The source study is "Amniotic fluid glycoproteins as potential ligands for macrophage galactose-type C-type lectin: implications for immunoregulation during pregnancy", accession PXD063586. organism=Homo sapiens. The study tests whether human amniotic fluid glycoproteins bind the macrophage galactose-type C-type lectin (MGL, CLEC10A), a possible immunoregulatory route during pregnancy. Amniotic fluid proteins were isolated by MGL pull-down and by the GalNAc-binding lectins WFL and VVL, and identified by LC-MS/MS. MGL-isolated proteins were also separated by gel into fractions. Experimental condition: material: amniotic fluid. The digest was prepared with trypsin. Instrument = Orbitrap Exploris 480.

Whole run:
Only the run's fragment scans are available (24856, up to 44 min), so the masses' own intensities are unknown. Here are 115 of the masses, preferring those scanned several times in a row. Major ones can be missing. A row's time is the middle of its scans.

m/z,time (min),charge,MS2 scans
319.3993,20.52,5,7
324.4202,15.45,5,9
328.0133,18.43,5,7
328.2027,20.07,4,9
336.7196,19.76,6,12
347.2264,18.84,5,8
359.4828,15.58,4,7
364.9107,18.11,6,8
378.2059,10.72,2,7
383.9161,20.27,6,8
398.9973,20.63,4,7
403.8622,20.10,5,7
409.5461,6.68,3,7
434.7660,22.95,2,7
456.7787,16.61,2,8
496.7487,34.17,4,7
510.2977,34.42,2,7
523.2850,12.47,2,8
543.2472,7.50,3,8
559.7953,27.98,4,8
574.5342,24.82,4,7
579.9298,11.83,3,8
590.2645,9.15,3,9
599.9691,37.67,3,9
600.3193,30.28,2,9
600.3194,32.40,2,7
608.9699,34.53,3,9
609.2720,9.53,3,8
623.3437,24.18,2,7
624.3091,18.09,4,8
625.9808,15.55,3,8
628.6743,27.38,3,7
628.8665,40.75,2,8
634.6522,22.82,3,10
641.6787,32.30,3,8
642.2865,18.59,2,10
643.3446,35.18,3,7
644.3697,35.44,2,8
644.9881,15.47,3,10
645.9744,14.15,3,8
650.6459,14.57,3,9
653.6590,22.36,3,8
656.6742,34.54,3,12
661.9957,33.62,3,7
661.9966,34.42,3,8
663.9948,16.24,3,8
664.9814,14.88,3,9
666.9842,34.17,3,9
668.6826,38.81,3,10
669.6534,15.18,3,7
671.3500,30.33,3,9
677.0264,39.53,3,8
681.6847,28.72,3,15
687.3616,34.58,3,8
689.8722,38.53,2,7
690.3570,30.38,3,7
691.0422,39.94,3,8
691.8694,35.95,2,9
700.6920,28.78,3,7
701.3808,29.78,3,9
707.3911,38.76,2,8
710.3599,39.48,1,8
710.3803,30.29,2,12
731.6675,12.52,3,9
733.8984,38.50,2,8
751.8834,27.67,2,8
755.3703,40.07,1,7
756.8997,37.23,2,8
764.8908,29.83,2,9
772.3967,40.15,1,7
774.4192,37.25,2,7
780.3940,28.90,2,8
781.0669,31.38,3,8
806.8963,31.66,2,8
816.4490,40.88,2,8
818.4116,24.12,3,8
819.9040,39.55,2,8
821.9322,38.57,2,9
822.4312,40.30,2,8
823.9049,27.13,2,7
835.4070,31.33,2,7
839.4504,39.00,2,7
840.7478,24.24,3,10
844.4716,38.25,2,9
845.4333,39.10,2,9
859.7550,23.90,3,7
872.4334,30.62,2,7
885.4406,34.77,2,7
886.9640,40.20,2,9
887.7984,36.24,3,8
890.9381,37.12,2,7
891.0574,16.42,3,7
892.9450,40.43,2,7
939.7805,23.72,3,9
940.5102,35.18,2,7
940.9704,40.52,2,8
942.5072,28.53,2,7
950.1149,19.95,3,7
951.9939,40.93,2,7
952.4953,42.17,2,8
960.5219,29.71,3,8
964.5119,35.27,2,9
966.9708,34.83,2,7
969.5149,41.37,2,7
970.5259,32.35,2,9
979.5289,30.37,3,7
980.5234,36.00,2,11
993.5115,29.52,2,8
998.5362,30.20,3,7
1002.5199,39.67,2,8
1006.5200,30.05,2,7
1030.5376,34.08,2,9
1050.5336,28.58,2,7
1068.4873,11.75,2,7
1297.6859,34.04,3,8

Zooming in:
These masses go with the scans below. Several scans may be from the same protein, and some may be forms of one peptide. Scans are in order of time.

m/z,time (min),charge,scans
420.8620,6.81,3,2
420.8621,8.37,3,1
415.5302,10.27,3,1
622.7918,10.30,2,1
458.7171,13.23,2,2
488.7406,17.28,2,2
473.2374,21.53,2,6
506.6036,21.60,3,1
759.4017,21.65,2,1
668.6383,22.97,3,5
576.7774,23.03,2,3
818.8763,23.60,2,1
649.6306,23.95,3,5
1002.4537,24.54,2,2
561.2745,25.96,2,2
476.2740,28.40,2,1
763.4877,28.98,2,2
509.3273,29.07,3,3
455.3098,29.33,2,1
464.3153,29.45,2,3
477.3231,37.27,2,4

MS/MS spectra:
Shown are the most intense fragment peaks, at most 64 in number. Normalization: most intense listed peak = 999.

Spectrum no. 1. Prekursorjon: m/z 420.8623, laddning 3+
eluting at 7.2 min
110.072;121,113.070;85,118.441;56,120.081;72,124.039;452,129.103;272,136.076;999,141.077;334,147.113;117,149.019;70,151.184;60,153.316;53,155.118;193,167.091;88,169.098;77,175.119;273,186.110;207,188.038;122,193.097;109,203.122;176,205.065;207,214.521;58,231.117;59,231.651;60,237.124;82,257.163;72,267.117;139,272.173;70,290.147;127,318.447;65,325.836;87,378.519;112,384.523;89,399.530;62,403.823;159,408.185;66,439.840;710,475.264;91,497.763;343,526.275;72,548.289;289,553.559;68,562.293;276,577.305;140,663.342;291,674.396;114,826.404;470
Best hit: GM[+15.9949]VMYTSK[+57.0215]DR (likely, 75%)
Protein: Pancreatic adenocarcinoma up-regulated factor (ZG16B, Q96DA0), if the peptide is right
Identified fragments:
136.076 immonium Y
175.119 y1
205.065 b2
290.147 y2
399.530 precursor-CH4SO³⁺
475.264 y3
562.293 y4
663.342 y5
826.404 y6

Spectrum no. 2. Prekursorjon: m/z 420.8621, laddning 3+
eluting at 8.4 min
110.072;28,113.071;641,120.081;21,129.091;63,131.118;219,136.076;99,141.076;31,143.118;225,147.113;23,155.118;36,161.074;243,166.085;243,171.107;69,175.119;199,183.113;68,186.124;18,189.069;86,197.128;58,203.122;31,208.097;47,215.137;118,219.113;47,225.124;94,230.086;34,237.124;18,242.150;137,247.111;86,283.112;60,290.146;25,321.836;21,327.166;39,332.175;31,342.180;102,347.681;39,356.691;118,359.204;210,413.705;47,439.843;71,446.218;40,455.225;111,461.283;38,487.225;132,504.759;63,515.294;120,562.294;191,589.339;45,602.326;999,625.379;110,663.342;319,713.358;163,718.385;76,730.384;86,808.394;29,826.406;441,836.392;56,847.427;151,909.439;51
Best hit: GMVM[+15.9949]YTSK[+57.0215]DR (likely, 70%)
Protein: Pancreatic adenocarcinoma up-regulated factor (ZG16B, Q96DA0), if the peptide is right
Identified fragments:
136.076 immonium Y
161.074 a2
175.119 y1
189.069 b2
290.146 y2
332.175 y5²⁺
413.705 y6²⁺
455.225 y7-CH4SO²⁺
487.225 y7²⁺
562.294 y4
663.342 y5
808.394 y6-H2O
826.406 y6
909.439 y7-CH4SO

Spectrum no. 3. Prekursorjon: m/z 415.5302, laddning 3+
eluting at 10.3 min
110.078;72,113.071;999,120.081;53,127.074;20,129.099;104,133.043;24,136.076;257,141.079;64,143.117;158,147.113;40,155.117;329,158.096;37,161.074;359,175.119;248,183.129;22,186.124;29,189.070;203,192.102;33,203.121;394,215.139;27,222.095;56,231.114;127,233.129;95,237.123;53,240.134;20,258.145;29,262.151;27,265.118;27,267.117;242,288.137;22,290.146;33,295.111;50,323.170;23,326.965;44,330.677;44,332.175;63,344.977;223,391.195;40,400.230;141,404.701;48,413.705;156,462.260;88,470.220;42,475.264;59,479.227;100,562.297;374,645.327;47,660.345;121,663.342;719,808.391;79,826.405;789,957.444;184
Best hit: GMVMYTSK[+57.0215]DR (likely, 75%)
Protein: Pancreatic adenocarcinoma up-regulated factor (ZG16B, Q96DA0), if the peptide is right
Identified fragments:
136.076 immonium Y
161.074 a2
175.119 y1
189.070 b2
237.123 int(YT-CO)
265.118 int(YT)
267.117 int(MY-CO)
288.137 b3
290.146 y2
295.111 int(MY)
323.170 y5-H2O²⁺
332.175 y5²⁺
404.701 y6-H2O²⁺
413.705 y6²⁺
470.220 y7-H2O²⁺
475.264 y3
479.227 y7²⁺
562.297 y4
645.327 y5-H2O
663.342 y5
808.391 y6-H2O
826.405 y6
957.444 y7

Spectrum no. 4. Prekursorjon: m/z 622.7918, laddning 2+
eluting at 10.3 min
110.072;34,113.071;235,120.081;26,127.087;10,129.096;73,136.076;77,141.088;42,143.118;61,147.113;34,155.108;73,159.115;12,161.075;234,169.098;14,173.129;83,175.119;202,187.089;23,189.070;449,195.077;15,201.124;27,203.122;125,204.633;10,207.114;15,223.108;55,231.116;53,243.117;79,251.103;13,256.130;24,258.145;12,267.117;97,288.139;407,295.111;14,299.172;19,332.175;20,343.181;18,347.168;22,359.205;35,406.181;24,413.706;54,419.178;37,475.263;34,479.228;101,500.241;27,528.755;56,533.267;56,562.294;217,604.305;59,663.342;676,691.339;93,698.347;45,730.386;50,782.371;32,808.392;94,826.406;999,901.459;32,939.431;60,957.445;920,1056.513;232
Best hit: GMVMYTSKD[+57.0215]R (toss-up, 55%) / GMVMYTSK[+57.0215]DR (long shot, 20%)
Protein: Pancreatic adenocarcinoma up-regulated factor (ZG16B, Q96DA0), if the peptide is right
Identified fragments for the first candidate:
136.076 immonium Y
161.075 a2
175.119 y1
189.070 b2
203.122 int(MV-CO)
231.116 int(MV)
267.117 int(MY-CO)
288.139 b3
295.111 int(MY)
332.175 y5²⁺
347.168 y2
413.706 y6²⁺
419.178 b4
475.263 y3
479.228 y7²⁺
562.294 y4
663.342 y5
808.392 y6-H2O
826.406 y6
939.431 y7-H2O
957.445 y7
1056.513 y8

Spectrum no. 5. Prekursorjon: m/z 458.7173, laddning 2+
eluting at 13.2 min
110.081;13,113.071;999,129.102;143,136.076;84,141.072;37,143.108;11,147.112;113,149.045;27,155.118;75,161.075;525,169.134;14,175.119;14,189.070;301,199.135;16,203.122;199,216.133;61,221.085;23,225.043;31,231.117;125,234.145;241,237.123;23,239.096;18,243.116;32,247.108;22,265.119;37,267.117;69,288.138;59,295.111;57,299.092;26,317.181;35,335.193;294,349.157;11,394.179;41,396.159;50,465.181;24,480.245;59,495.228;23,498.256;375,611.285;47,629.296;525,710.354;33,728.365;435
Best hit: GMVMYTSK (near certain, 99%)
Protein: Pancreatic adenocarcinoma up-regulated factor (ZG16B, Q96DA0)
Identified fragments:
129.102 y1-H2O
136.076 immonium Y
147.112 y1
161.075 a2
189.070 b2
203.122 int(MV-CO)
216.133 y2-H2O
231.117 int(MV)
234.145 y2
237.123 int(YT-CO)
247.108 int(YT-H2O)
265.119 int(YT)
267.117 int(MY-CO)
288.138 b3
295.111 int(MY)
317.181 y3-H2O
335.193 y3
394.179 int(VMY)
396.159 int(MYT)
480.245 y4-H2O
495.228 int(VMYT)
498.256 y4
611.285 y5-H2O
629.296 y5
710.354 y6-H2O
728.365 y6

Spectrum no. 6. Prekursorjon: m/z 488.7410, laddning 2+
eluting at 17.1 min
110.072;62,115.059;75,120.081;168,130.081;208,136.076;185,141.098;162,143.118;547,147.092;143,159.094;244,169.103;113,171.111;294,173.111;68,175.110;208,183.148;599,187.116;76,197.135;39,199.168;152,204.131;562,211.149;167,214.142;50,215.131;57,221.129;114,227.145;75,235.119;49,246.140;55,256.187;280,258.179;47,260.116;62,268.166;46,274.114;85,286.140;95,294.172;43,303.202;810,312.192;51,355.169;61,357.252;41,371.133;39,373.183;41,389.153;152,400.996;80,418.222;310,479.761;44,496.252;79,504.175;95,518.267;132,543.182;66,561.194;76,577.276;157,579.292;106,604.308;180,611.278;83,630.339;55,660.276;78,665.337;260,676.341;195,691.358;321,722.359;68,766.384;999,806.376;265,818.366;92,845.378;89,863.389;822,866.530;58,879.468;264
Best hit: unknown

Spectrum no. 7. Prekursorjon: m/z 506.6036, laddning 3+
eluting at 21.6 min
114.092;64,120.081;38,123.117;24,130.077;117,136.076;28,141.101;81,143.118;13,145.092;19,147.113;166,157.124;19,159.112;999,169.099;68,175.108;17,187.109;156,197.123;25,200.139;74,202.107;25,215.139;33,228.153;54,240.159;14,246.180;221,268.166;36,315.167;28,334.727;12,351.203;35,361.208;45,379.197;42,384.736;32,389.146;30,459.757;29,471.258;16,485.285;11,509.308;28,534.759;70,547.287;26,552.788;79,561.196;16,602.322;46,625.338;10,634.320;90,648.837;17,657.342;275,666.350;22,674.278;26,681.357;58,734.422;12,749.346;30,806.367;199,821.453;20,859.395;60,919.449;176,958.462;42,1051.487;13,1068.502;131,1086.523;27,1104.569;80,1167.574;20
Best hit: SVQVK[+57.0215]LGDSWDVK (very likely, 90%)
Protein: Pancreatic adenocarcinoma up-regulated factor (ZG16B, Q96DA0)
Identified fragments:
147.113 y1
159.112 a2
169.099 b2-H2O
187.109 b2
246.180 y2
315.167 b3
361.208 y3
389.146 int(DSW)
471.258 int(K[+57.0215]LGD)
547.287 y4
552.788 y9²⁺
602.322 y10²⁺
634.320 y5
657.342 y11-H2O²⁺
666.350 y11²⁺
749.346 y6
806.367 y7
919.449 y8
1104.569 y9

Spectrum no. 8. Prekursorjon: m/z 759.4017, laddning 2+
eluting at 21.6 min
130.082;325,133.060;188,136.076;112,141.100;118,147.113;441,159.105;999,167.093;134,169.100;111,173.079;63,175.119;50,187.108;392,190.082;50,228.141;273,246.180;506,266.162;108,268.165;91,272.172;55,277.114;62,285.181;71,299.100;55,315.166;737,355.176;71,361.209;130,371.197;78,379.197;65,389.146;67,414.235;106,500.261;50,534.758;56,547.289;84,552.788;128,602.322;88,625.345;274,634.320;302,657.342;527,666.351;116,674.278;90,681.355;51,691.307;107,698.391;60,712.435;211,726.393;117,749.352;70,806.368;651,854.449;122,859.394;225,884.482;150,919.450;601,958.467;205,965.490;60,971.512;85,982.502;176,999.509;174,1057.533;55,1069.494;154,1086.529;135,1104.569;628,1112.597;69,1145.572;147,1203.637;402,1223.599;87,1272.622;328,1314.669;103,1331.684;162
Same neutral mass as scan 7, in a different charge state and at about the same time. The peaks in common include scan 7's y5, y6, y7, y8, y9, y9²⁺, y10²⁺ and y11²⁺.
Best hit: SVQVK[+57.0215]LGDSWDVK (very likely, 90%)
Protein: Pancreatic adenocarcinoma up-regulated factor (ZG16B, Q96DA0)
Identified fragments:
147.113 y1
187.108 b2
246.180 y2
315.166 b3
361.209 y3
389.146 int(DSW)
414.235 b4
547.289 y4
552.788 y9²⁺
602.322 y10²⁺
634.320 y5
657.342 y11-H2O²⁺
666.351 y11²⁺
712.435 b6
749.352 y6
806.368 y7
884.482 b8
919.450 y8
971.512 b9
1104.569 y9
1203.637 y10
1272.622 b11
1314.669 y11-NH3
1331.684 y11

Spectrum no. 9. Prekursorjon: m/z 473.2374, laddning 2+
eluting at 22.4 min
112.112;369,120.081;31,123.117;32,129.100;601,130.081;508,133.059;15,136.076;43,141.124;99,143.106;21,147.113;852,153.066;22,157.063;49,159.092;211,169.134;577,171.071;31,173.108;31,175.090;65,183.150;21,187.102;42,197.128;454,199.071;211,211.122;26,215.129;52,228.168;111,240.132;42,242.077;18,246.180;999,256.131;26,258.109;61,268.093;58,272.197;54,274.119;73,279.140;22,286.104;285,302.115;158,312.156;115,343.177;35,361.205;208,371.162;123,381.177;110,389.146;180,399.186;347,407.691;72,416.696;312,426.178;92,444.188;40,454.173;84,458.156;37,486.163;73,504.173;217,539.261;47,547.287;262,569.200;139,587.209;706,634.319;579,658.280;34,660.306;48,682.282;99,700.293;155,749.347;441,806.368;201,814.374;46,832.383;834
Best hit: [+26.0157]-LGDSWDVK (long shot, 30%)
Protein: Pancreatic adenocarcinoma up-regulated factor (ZG16B, Q96DA0), if the peptide is right
Identified fragments:
112.112 a1
147.113 y1
159.092 immonium W
169.134 a2
197.128 b2
246.180 y2
274.119 int(SW)
302.115 int(WD)
312.156 b3
361.205 y3
381.177 b4-H2O
389.146 int(DSW)
399.186 b4
504.173 int(DSWD)
547.287 y4
634.319 y5
682.282 b6-H2O
700.293 b6
749.347 y6
806.368 y7

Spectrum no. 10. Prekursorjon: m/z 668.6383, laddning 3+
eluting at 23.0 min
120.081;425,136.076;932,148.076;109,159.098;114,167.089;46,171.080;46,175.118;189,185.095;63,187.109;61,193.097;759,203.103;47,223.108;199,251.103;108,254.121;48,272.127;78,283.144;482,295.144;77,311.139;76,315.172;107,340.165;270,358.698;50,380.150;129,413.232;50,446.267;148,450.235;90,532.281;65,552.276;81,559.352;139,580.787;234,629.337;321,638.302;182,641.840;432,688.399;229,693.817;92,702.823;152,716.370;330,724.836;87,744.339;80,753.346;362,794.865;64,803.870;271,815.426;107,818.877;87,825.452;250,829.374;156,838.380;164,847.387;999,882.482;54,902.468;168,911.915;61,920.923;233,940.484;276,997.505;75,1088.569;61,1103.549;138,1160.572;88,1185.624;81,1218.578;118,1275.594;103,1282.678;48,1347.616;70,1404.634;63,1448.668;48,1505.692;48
Best hit: YFSTTED[+57.0215]YDHEITGLR (toss-up, 50%) / YFSTTEDYD[+57.0215]HEITGLR (long shot, 15%)
Protein: Pancreatic adenocarcinoma up-regulated factor (ZG16B, Q96DA0), if the peptide is right
Identified fragments for the first candidate:
120.081 immonium F
136.076 immonium Y
175.118 y1
203.103 int(TT)
283.144 a2
311.139 b2
413.232 y7²⁺
446.267 y4
552.276 y9²⁺
559.352 y5
638.302 y10²⁺
688.399 y6
693.817 y11-H2O²⁺
702.823 y11²⁺
744.339 y12-H2O²⁺
753.346 y12²⁺
794.865 y13-H2O²⁺
803.870 y13²⁺
825.452 y7
838.380 y14-H2O²⁺
847.387 y14²⁺
911.915 y15-H2O²⁺
920.923 y15²⁺
940.484 y8
1103.549 y9
1275.594 y10
1404.634 y11
1505.692 y12

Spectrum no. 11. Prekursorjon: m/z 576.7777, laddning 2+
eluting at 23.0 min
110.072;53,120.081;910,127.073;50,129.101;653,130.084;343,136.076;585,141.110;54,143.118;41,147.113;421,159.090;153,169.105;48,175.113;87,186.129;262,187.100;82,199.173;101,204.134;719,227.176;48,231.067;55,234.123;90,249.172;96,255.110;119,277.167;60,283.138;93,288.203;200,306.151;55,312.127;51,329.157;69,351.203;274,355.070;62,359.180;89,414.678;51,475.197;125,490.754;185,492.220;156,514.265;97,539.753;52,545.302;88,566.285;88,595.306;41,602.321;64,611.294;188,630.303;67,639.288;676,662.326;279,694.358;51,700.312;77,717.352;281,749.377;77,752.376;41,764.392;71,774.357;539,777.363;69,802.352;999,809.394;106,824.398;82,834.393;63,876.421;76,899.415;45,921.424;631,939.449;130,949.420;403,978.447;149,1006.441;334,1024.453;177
Best hit: [+57.0215]-DRYFYFGK (likely, 75%) / D[+57.0215]RYFYFGK (long shot, 15%)
Protein: Pancreatic adenocarcinoma up-regulated factor (ZG16B, Q96DA0)
Identified fragments for the first candidate:
120.081 immonium F
129.101 y1-H2O
130.084 y1-NH3
136.076 immonium Y
147.113 y1
204.134 y2
312.127 b2-NH3
329.157 b2
351.203 y3
475.197 b3-NH3
490.754 y7²⁺
492.220 b3
514.265 y4
611.294 a4
630.303 int(RYFY)
639.288 b4
774.357 a5
802.352 b5
824.398 y6
921.424 a6
949.420 b6
978.447 a7
1006.441 b7

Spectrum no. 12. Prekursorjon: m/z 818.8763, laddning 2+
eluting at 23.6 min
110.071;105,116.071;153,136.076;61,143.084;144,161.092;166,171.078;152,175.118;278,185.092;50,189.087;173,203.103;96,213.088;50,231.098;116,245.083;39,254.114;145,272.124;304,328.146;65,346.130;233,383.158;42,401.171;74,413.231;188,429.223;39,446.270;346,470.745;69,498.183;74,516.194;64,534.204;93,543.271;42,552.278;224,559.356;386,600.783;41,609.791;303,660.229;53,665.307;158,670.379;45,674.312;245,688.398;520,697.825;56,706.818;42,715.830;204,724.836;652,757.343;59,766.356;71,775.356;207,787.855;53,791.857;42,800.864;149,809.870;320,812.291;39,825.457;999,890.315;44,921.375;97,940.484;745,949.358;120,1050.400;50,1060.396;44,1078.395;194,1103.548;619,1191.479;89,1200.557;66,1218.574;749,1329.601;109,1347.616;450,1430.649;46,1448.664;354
Best hit: STTEDYDHEITGLR (near certain, 99%)
Protein: Pancreatic adenocarcinoma up-regulated factor (ZG16B, Q96DA0)
Identified fragments:
110.071 immonium H
136.076 immonium Y
161.092 a2
171.078 b2-H2O
175.118 y1
185.092 int(TT-H2O)
189.087 b2
203.103 int(TT)
213.088 int(TE-H2O)
231.098 int(TE)
272.124 b3-H2O
401.171 b4-H2O
413.231 y7²⁺
446.270 y4
470.745 y8²⁺
516.194 b5-H2O
534.204 b5
543.271 y9-H2O²⁺
552.278 y9²⁺
559.356 y5
600.783 y10-H2O²⁺
609.791 y10²⁺
665.307 y11-H2O²⁺
674.312 y11²⁺
688.398 y6
715.830 y12-H2O²⁺
724.836 y12²⁺
766.356 y13-H2O²⁺
775.356 y13²⁺
809.870 precursor-H2O²⁺
812.291 b7
825.457 y7
940.484 y8
949.358 b8
1050.400 a9
1078.395 b9
1103.548 y9
1191.479 b10
1200.557 y10-H2O
1218.574 y10
1329.601 y11-H2O
1347.616 y11
1430.649 y12-H2O
1448.664 y12

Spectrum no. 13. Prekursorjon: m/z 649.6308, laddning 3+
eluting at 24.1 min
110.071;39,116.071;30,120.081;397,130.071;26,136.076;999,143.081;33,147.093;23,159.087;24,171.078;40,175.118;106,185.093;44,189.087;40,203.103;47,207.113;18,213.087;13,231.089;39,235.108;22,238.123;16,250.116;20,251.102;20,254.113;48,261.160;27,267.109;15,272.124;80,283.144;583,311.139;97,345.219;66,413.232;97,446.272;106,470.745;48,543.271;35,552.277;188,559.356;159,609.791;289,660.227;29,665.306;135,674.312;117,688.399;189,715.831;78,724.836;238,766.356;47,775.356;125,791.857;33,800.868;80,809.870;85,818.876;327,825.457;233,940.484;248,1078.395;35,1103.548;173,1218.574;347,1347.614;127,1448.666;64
Against scan 12, this peptide measures about 310.13 Da heavier. The peaks in common include scan 12's y9²⁺, y10, y10²⁺, y11, y11²⁺, y12, y12²⁺ and y13²⁺.
Best hit: YFSTTEDYDHEITGLR (near certain, 99%)
Protein: Pancreatic adenocarcinoma up-regulated factor (ZG16B, Q96DA0)
Identified fragments:
110.071 immonium H
120.081 immonium F
136.076 immonium Y
171.078 int(ST-H2O)
175.118 y1
185.093 int(TT-H2O)
189.087 int(ST)
203.103 int(TT)
207.113 int(FS-CO)
235.108 int(FS)
267.109 int(HE)
283.144 a2
311.139 b2
413.232 y7²⁺
446.272 y4
470.745 y8²⁺
543.271 y9-H2O²⁺
552.277 y9²⁺
559.356 y5
609.791 y10²⁺
665.306 y11-H2O²⁺
674.312 y11²⁺
688.399 y6
715.831 y12-H2O²⁺
724.836 y12²⁺
766.356 y13-H2O²⁺
775.356 y13²⁺
809.870 y14-H2O²⁺
818.876 y14²⁺
825.457 y7
940.484 y8
1103.548 y9
1218.574 y10
1347.614 y11
1448.666 y12

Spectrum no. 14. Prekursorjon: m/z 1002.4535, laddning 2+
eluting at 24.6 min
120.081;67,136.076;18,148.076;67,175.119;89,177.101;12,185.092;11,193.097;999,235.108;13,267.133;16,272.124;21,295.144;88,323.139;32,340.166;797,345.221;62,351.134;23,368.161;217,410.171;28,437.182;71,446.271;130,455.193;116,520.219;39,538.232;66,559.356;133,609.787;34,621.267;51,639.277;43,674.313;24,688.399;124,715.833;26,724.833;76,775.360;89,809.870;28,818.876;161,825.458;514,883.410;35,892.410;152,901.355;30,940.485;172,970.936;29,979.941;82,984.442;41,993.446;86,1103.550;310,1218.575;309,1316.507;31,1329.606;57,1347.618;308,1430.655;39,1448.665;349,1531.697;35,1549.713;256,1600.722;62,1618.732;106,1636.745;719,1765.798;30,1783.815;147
Relative to scan 13, the neutral mass is about 57.02 Da heavier. The peaks in common include scan 13's y10, y10²⁺, y11, y11²⁺, y12, y12²⁺, y13²⁺ and y14²⁺. Shifted by that mass: that scan's b2 to 368.161.
Best hit: [+57.0215]-YFSTTEDYDHEITGLR (toss-up, 60%)
Protein: Pancreatic adenocarcinoma up-regulated factor (ZG16B, Q96DA0), if the peptide is right
Identified fragments:
120.081 immonium F
136.076 immonium Y
175.119 y1
193.097 a1
235.108 int(FS)
340.166 a2
345.221 y3
368.161 b2
437.182 b3-H2O
446.271 y4
455.193 b3
538.232 b4-H2O
559.356 y5
609.787 y10²⁺
639.277 b5-H2O
674.313 y11²⁺
688.399 y6
715.833 y12-H2O²⁺
724.833 y12²⁺
775.360 y13²⁺
809.870 y14-H2O²⁺
818.876 y14²⁺
825.458 y7
883.410 y15-H2O²⁺
892.410 y15²⁺
901.355 b7
940.485 y8
993.446 precursor-H2O²⁺
1103.550 y9
1218.575 y10
1316.507 b10
1329.606 y11-H2O
1347.618 y11
1430.655 y12-H2O
1448.665 y12
1531.697 y13-H2O
1549.713 y13
1618.732 y14-H2O
1636.745 y14
1765.798 y15-H2O
1783.815 y15

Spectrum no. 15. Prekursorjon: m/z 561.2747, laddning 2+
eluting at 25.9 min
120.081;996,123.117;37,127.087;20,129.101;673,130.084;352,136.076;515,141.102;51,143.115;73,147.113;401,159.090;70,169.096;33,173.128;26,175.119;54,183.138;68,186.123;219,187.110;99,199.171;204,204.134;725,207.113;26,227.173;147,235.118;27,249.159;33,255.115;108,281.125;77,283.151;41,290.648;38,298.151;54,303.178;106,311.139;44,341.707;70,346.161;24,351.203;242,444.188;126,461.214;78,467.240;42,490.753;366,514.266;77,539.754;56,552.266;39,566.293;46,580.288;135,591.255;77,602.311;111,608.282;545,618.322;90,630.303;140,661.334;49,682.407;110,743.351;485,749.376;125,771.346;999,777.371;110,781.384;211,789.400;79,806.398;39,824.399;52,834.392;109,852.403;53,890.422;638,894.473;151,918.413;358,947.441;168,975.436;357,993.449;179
Best hit: [+26.0157]-DRYFYFGK (very likely, 85%)
Protein: Pancreatic adenocarcinoma up-regulated factor (ZG16B, Q96DA0)
Identified fragments:
120.081 immonium F
129.101 y1-H2O
130.084 y1-NH3
136.076 immonium Y
147.113 y1
186.123 y2-H2O
187.110 y2-NH3
204.134 y2
281.125 b2-NH3
298.151 b2
311.139 int(YF)
351.203 y3
444.188 b3-NH3
461.214 b3
467.240 int(RYF)
490.753 y7²⁺
514.266 y4
552.266 precursor-H2O²⁺
580.288 a4
591.255 b4-NH3
608.282 b4
630.303 int(RYFY)
661.334 y5
743.351 a5
771.346 b5
824.399 y6
890.422 a6
918.413 b6
947.441 a7
975.436 b7

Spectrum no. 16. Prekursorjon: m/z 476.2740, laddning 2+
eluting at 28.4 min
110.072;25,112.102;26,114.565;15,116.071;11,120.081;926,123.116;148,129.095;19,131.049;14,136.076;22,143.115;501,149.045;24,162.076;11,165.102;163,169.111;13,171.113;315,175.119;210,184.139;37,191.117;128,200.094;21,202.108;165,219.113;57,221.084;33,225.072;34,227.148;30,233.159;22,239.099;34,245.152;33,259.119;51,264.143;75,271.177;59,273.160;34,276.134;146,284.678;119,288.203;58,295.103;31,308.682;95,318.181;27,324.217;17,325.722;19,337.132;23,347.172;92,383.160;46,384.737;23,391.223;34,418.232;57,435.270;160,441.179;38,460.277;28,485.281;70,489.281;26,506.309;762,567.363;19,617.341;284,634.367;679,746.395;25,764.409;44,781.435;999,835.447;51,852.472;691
Best hit: VAFQAFLR (near certain, 99%)
Protein: Pancreatic adenocarcinoma up-regulated factor (ZG16B, Q96DA0)
Identified fragments:
120.081 immonium F
171.113 b2
175.119 y1
191.117 int(AF-CO)
219.113 int(AF)
271.177 y2-NH3
276.134 int(FQ)
288.203 y2
318.181 b3
347.172 int(AFQ)
391.223 y6²⁺
435.270 y3
489.281 y4-NH3
506.309 y4
617.341 y5-NH3
634.367 y5
764.409 y6-NH3
781.435 y6
835.447 y7-NH3
852.472 y7

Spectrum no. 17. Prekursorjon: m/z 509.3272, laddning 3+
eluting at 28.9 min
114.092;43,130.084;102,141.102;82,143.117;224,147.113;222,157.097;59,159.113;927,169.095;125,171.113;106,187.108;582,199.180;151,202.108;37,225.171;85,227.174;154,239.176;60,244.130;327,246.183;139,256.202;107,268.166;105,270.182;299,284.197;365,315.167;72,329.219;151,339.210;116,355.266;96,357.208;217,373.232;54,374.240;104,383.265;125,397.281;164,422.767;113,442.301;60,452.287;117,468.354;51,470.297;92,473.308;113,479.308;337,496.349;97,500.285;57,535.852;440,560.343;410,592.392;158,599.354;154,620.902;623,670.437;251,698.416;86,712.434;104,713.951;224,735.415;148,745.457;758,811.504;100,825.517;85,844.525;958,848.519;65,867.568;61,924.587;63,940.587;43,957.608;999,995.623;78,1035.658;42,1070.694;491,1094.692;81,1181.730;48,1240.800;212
Best hit: VSVGLLLVK[+57.0215]SVQVK (very likely, 90%)
Protein: Pancreatic adenocarcinoma up-regulated factor (ZG16B, Q96DA0)
Identified fragments:
130.084 y1-NH3
143.117 int(GL-CO)
147.113 y1
157.097 int(VG)
159.113 a2
169.095 b2-H2O
171.113 int(GL)
187.108 b2
199.180 int(LL-CO)
227.174 int(LL)
244.130 int(SVG)
246.183 y2
268.166 b3-H2O
270.182 int(VGL)
284.197 int(GLL)
315.167 int(SVQ)
373.232 y6²⁺
374.240 y3
383.265 int(VGLL)
397.281 int(GLLL)
422.767 y7²⁺
473.308 y4
479.308 y8²⁺
500.285 int(K[+57.0215]SVQ)
535.852 y9²⁺
560.343 y5
592.392 y10²⁺
620.902 y11²⁺
670.437 y12²⁺
713.951 y13²⁺
745.457 y6
844.525 y7
940.587 y8-NH3
957.608 y8
1035.658 b10-H2O
1070.694 y9
1240.800 y11

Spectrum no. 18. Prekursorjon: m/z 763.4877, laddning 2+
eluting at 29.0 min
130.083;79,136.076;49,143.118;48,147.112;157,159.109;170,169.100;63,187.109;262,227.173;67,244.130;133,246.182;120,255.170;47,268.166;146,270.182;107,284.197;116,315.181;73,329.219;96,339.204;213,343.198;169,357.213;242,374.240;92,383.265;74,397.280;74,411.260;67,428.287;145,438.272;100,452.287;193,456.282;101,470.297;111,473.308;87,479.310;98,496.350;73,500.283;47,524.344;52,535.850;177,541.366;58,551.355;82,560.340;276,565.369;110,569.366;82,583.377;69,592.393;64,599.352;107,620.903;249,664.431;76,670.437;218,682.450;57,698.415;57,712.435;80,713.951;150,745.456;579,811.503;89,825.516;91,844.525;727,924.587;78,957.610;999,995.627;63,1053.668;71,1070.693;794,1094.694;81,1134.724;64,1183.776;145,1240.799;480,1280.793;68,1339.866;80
Same neutral mass as scan 17, at another charge and at about the same time. Shared peaks include that scan's y8²⁺, y9, y9²⁺, y10²⁺, y11, y11²⁺, y12²⁺ and y13²⁺.
Best hit: VSVGLLLVK[+57.0215]SVQVK (very likely, 90%)
Protein: Pancreatic adenocarcinoma up-regulated factor (ZG16B, Q96DA0)
Identified fragments:
147.112 y1
169.100 b2-H2O
187.109 b2
227.173 int(LL)
244.130 int(SVG)
246.182 y2
268.166 b3-H2O
270.182 int(VGL)
284.197 int(GLL)
343.198 b4
357.213 y3-NH3
374.240 y3
383.265 int(VGLL)
397.280 int(GLLL)
428.287 a5
438.272 b5-H2O
456.282 b5
473.308 y4
479.310 y8²⁺
500.283 int(K[+57.0215]SVQ)
535.850 y9²⁺
551.355 b6-H2O
560.340 y5
569.366 b6
592.393 y10²⁺
620.903 y11²⁺
670.437 y12²⁺
682.450 b7
713.951 y13²⁺
745.456 y6
844.525 y7
957.610 y8
1053.668 b10
1070.693 y9
1134.724 b11-H2O
1183.776 y10
1240.799 y11
1280.793 b12
1339.866 y12

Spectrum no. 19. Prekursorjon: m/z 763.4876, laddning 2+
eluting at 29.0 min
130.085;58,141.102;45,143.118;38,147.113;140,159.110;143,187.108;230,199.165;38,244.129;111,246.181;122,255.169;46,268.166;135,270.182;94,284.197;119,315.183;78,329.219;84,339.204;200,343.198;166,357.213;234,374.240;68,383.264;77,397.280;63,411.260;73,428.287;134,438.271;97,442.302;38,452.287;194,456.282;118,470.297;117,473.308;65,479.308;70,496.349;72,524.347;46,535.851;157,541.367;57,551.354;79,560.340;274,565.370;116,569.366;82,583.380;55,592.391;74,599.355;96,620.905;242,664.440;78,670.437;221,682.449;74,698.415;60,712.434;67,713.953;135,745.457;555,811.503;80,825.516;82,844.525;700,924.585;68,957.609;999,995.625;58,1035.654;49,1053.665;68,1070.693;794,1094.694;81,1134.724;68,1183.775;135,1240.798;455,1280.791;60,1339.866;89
The same precursor as scan 18 and at about the same time. The peaks in common include scan 18's y9²⁺, y10, y10²⁺, y11, y11²⁺, y12, y12²⁺ and y13²⁺.
Best hit: VSVGLLLVK[+57.0215]SVQVK (very likely, 90%)
Protein: Pancreatic adenocarcinoma up-regulated factor (ZG16B, Q96DA0)
Identified fragments:
130.085 y1-NH3
147.113 y1
159.110 a2
187.108 b2
244.129 int(SVG)
246.181 y2
268.166 b3-H2O
270.182 int(VGL)
284.197 int(GLL)
343.198 b4
357.213 y3-NH3
374.240 y3
383.264 int(VGLL)
397.280 int(GLLL)
428.287 a5
438.271 b5-H2O
456.282 b5
473.308 y4
479.308 y8²⁺
535.851 y9²⁺
541.367 a6
551.354 b6-H2O
560.340 y5
569.366 b6
592.391 y10²⁺
620.905 y11²⁺
664.440 b7-H2O
670.437 y12²⁺
682.449 b7
713.953 y13²⁺
745.457 y6
844.525 y7
957.609 y8
1035.654 b10-H2O
1053.665 b10
1070.693 y9
1134.724 b11-H2O
1183.775 y10
1240.798 y11
1280.791 b12
1339.866 y12

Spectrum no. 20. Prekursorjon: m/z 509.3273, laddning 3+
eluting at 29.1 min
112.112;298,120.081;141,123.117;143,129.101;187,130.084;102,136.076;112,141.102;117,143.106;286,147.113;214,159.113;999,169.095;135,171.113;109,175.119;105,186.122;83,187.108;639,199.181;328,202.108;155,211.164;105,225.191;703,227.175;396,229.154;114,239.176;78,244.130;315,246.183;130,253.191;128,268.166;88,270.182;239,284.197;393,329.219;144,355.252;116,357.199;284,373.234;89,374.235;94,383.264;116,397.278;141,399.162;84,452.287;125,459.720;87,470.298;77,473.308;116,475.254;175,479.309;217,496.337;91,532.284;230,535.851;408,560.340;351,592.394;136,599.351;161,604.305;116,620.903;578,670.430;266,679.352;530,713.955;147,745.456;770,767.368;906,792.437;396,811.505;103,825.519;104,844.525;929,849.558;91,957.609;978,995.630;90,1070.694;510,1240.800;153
The same precursor as scan 17 and at about the same time. The peaks in common include scan 17's y8, y8²⁺, y9, y9²⁺, y10²⁺, y11, y11²⁺ and y13²⁺.
Best hit: VSVGLLLVK[+57.0215]SVQVK (very likely, 90%)
Protein: Pancreatic adenocarcinoma up-regulated factor (ZG16B, Q96DA0)
Identified fragments:
129.101 y1-H2O
147.113 y1
159.113 a2
169.095 b2-H2O
171.113 int(GL)
187.108 b2
199.181 int(LL-CO)
227.175 int(LL)
229.154 y2-NH3
244.130 int(SVG)
246.183 y2
268.166 b3-H2O
270.182 int(VGL)
284.197 int(GLL)
373.234 y6²⁺
383.264 int(VGLL)
470.298 y8-H2O²⁺
473.308 y4
479.309 y8²⁺
535.851 y9²⁺
560.340 y5
592.394 y10²⁺
620.903 y11²⁺
713.955 y13²⁺
745.456 y6
844.525 y7
957.609 y8
1070.694 y9
1240.800 y11

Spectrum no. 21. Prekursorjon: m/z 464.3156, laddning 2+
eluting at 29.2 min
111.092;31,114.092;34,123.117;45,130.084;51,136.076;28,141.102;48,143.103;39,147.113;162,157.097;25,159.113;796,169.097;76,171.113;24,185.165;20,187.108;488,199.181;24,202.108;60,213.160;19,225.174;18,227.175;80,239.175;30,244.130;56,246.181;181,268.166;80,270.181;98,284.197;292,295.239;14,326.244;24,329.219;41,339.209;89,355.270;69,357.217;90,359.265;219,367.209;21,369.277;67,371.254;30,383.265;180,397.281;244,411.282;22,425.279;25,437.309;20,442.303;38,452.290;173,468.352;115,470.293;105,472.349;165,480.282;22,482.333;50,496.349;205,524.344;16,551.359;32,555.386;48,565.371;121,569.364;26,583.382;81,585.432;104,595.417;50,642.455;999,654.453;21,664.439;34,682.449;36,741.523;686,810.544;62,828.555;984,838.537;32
Compared with scan 17, this peptide measures about 598.34 Da lighter. Shared peaks include scan 17's b2, y1 and y2. Moved by the same mass: scan 17's y8 to 359.265 (y3 here), y9 to 472.349 (y4 here), y11 to 642.455 (y6 here).
Best hit: VSVGLLLVK (near certain, 99%)
Protein: Pancreatic adenocarcinoma up-regulated factor (ZG16B, Q96DA0)
Identified fragments:
130.084 y1-NH3
147.113 y1
157.097 int(VG)
159.113 a2
169.097 b2-H2O
171.113 int(GL)
185.165 int(LV-CO)
187.108 b2
199.181 int(LL-CO)
213.160 int(LV)
227.175 int(LL)
244.130 int(SVG)
246.181 y2
268.166 b3-H2O
270.181 int(VGL)
284.197 int(GLL)
326.244 int(LLV)
359.265 y3
383.265 int(VGLL)
397.281 int(GLLL)
472.349 y4
551.359 b6-H2O
569.364 b6
585.432 y5
642.455 y6
654.453 a7
664.439 b7-H2O
682.449 b7
741.523 y7
810.544 y8-H2O
828.555 y8

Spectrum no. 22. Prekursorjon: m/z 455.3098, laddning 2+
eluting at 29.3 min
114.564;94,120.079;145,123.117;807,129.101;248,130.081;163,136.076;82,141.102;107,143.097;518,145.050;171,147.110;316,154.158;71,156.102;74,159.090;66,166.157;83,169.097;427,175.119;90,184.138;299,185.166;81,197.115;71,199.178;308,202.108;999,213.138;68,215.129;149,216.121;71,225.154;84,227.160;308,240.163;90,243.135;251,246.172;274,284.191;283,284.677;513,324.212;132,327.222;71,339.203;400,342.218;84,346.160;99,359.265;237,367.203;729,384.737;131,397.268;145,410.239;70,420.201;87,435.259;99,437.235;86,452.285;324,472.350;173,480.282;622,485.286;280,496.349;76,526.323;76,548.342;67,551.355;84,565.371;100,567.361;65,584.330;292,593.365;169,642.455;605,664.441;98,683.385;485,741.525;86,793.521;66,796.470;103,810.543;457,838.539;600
Compared with scan 21, the neutral mass is about 18.01 Da lighter. The peaks in common include that scan's y3, y4, y6 and y7. Shifted by that mass: scan 21's b2 to 169.097, b6 to 551.355, b7 to 664.441, y8 to 810.543.
Best hit: VS[-18.0106]VGLLLVK (very likely, 90%)
Protein: Pancreatic adenocarcinoma up-regulated factor (ZG16B, Q96DA0)
Identified fragments:
129.101 y1-H2O
141.102 a2
169.097 b2
359.265 y3
397.268 y8-NH3²⁺
472.350 y4
551.355 b6
642.455 y6
664.441 b7
741.525 y7
793.521 y8-NH3
810.543 y8

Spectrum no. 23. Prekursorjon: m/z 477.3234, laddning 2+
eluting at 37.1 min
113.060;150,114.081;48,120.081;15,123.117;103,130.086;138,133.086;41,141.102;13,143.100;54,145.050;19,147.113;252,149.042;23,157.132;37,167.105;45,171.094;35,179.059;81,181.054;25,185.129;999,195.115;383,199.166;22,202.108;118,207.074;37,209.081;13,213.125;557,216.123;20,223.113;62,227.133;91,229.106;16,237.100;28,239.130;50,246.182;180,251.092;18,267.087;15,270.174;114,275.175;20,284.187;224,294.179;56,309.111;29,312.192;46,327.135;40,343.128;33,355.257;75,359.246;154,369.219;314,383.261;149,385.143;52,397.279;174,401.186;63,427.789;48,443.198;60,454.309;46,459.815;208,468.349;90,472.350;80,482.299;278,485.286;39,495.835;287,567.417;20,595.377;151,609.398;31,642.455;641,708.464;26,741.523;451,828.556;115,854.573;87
Against scan 21, this peptide measures about 26.02 Da heavier. Shared peaks include that scan's y1, y2, y4, y6, y7 and y8. Moved by the same mass: that scan's b2 to 213.125, b6 to 595.377, b7 to 708.464.
Best hit: [+26.0157]-VSVGLLLVK (very likely, 90%)
Protein: Pancreatic adenocarcinoma up-regulated factor (ZG16B, Q96DA0)
Identified fragments:
130.086 y1-NH3
147.113 y1
185.129 a2
195.115 b2-H2O
213.125 b2
246.182 y2
294.179 b3-H2O
312.192 b3
397.279 int(GLLL)
472.350 y4
482.299 b5
595.377 b6
642.455 y6
708.464 b7
741.523 y7
828.556 y8

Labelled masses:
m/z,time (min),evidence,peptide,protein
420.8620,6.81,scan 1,GM[+15.9949]VMYTSK[+57.0215]DR (uncertain),"ZG16B, if the peptide is right"
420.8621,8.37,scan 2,GMVM[+15.9949]YTSK[+57.0215]DR (uncertain),"ZG16B, if the peptide is right"
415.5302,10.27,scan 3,GMVMYTSK[+57.0215]DR (uncertain),"ZG16B, if the peptide is right"
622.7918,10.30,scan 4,GMVMYTSKD[+57.0215]R (uncertain),"ZG16B, if the peptide is right"
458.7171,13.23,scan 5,GMVMYTSK,ZG16B
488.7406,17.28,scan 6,unassigned,-
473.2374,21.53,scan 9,[+26.0157]-LGDSWDVK (only a guess),"ZG16B, if the peptide is right"
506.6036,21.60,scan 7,SVQVK[+57.0215]LGDSWDVK,ZG16B
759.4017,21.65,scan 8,SVQVK[+57.0215]LGDSWDVK,ZG16B
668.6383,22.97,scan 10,YFSTTED[+57.0215]YDHEITGLR (uncertain),"ZG16B, if the peptide is right"
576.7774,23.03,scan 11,[+57.0215]-DRYFYFGK (site uncertain),ZG16B
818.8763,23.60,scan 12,STTEDYDHEITGLR,ZG16B
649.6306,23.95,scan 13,YFSTTEDYDHEITGLR,ZG16B
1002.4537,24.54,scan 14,[+57.0215]-YFSTTEDYDHEITGLR (uncertain),"ZG16B, if the peptide is right"
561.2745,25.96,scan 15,[+26.0157]-DRYFYFGK,ZG16B
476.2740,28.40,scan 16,VAFQAFLR,ZG16B
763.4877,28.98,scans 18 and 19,VSVGLLLVK[+57.0215]SVQVK,ZG16B
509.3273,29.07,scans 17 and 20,VSVGLLLVK[+57.0215]SVQVK,ZG16B
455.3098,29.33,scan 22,VS[-18.0106]VGLLLVK,ZG16B
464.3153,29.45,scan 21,VSVGLLLVK,ZG16B
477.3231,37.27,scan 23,[+26.0157]-VSVGLLLVK,ZG16B

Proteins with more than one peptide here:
- Scans 5, 7, 8, 11, 12, 13, 15, 16, 17, 18, 19, 20, 21, 22 and 23: 8 peptides of Pancreatic adenocarcinoma up-regulated factor (ZG16B, Q96DA0). These scans cover residues 27-64 and 88-111 of its 172 residues. Scans 1, 2, 3, 4, 9, 10 and 14 may belong here too.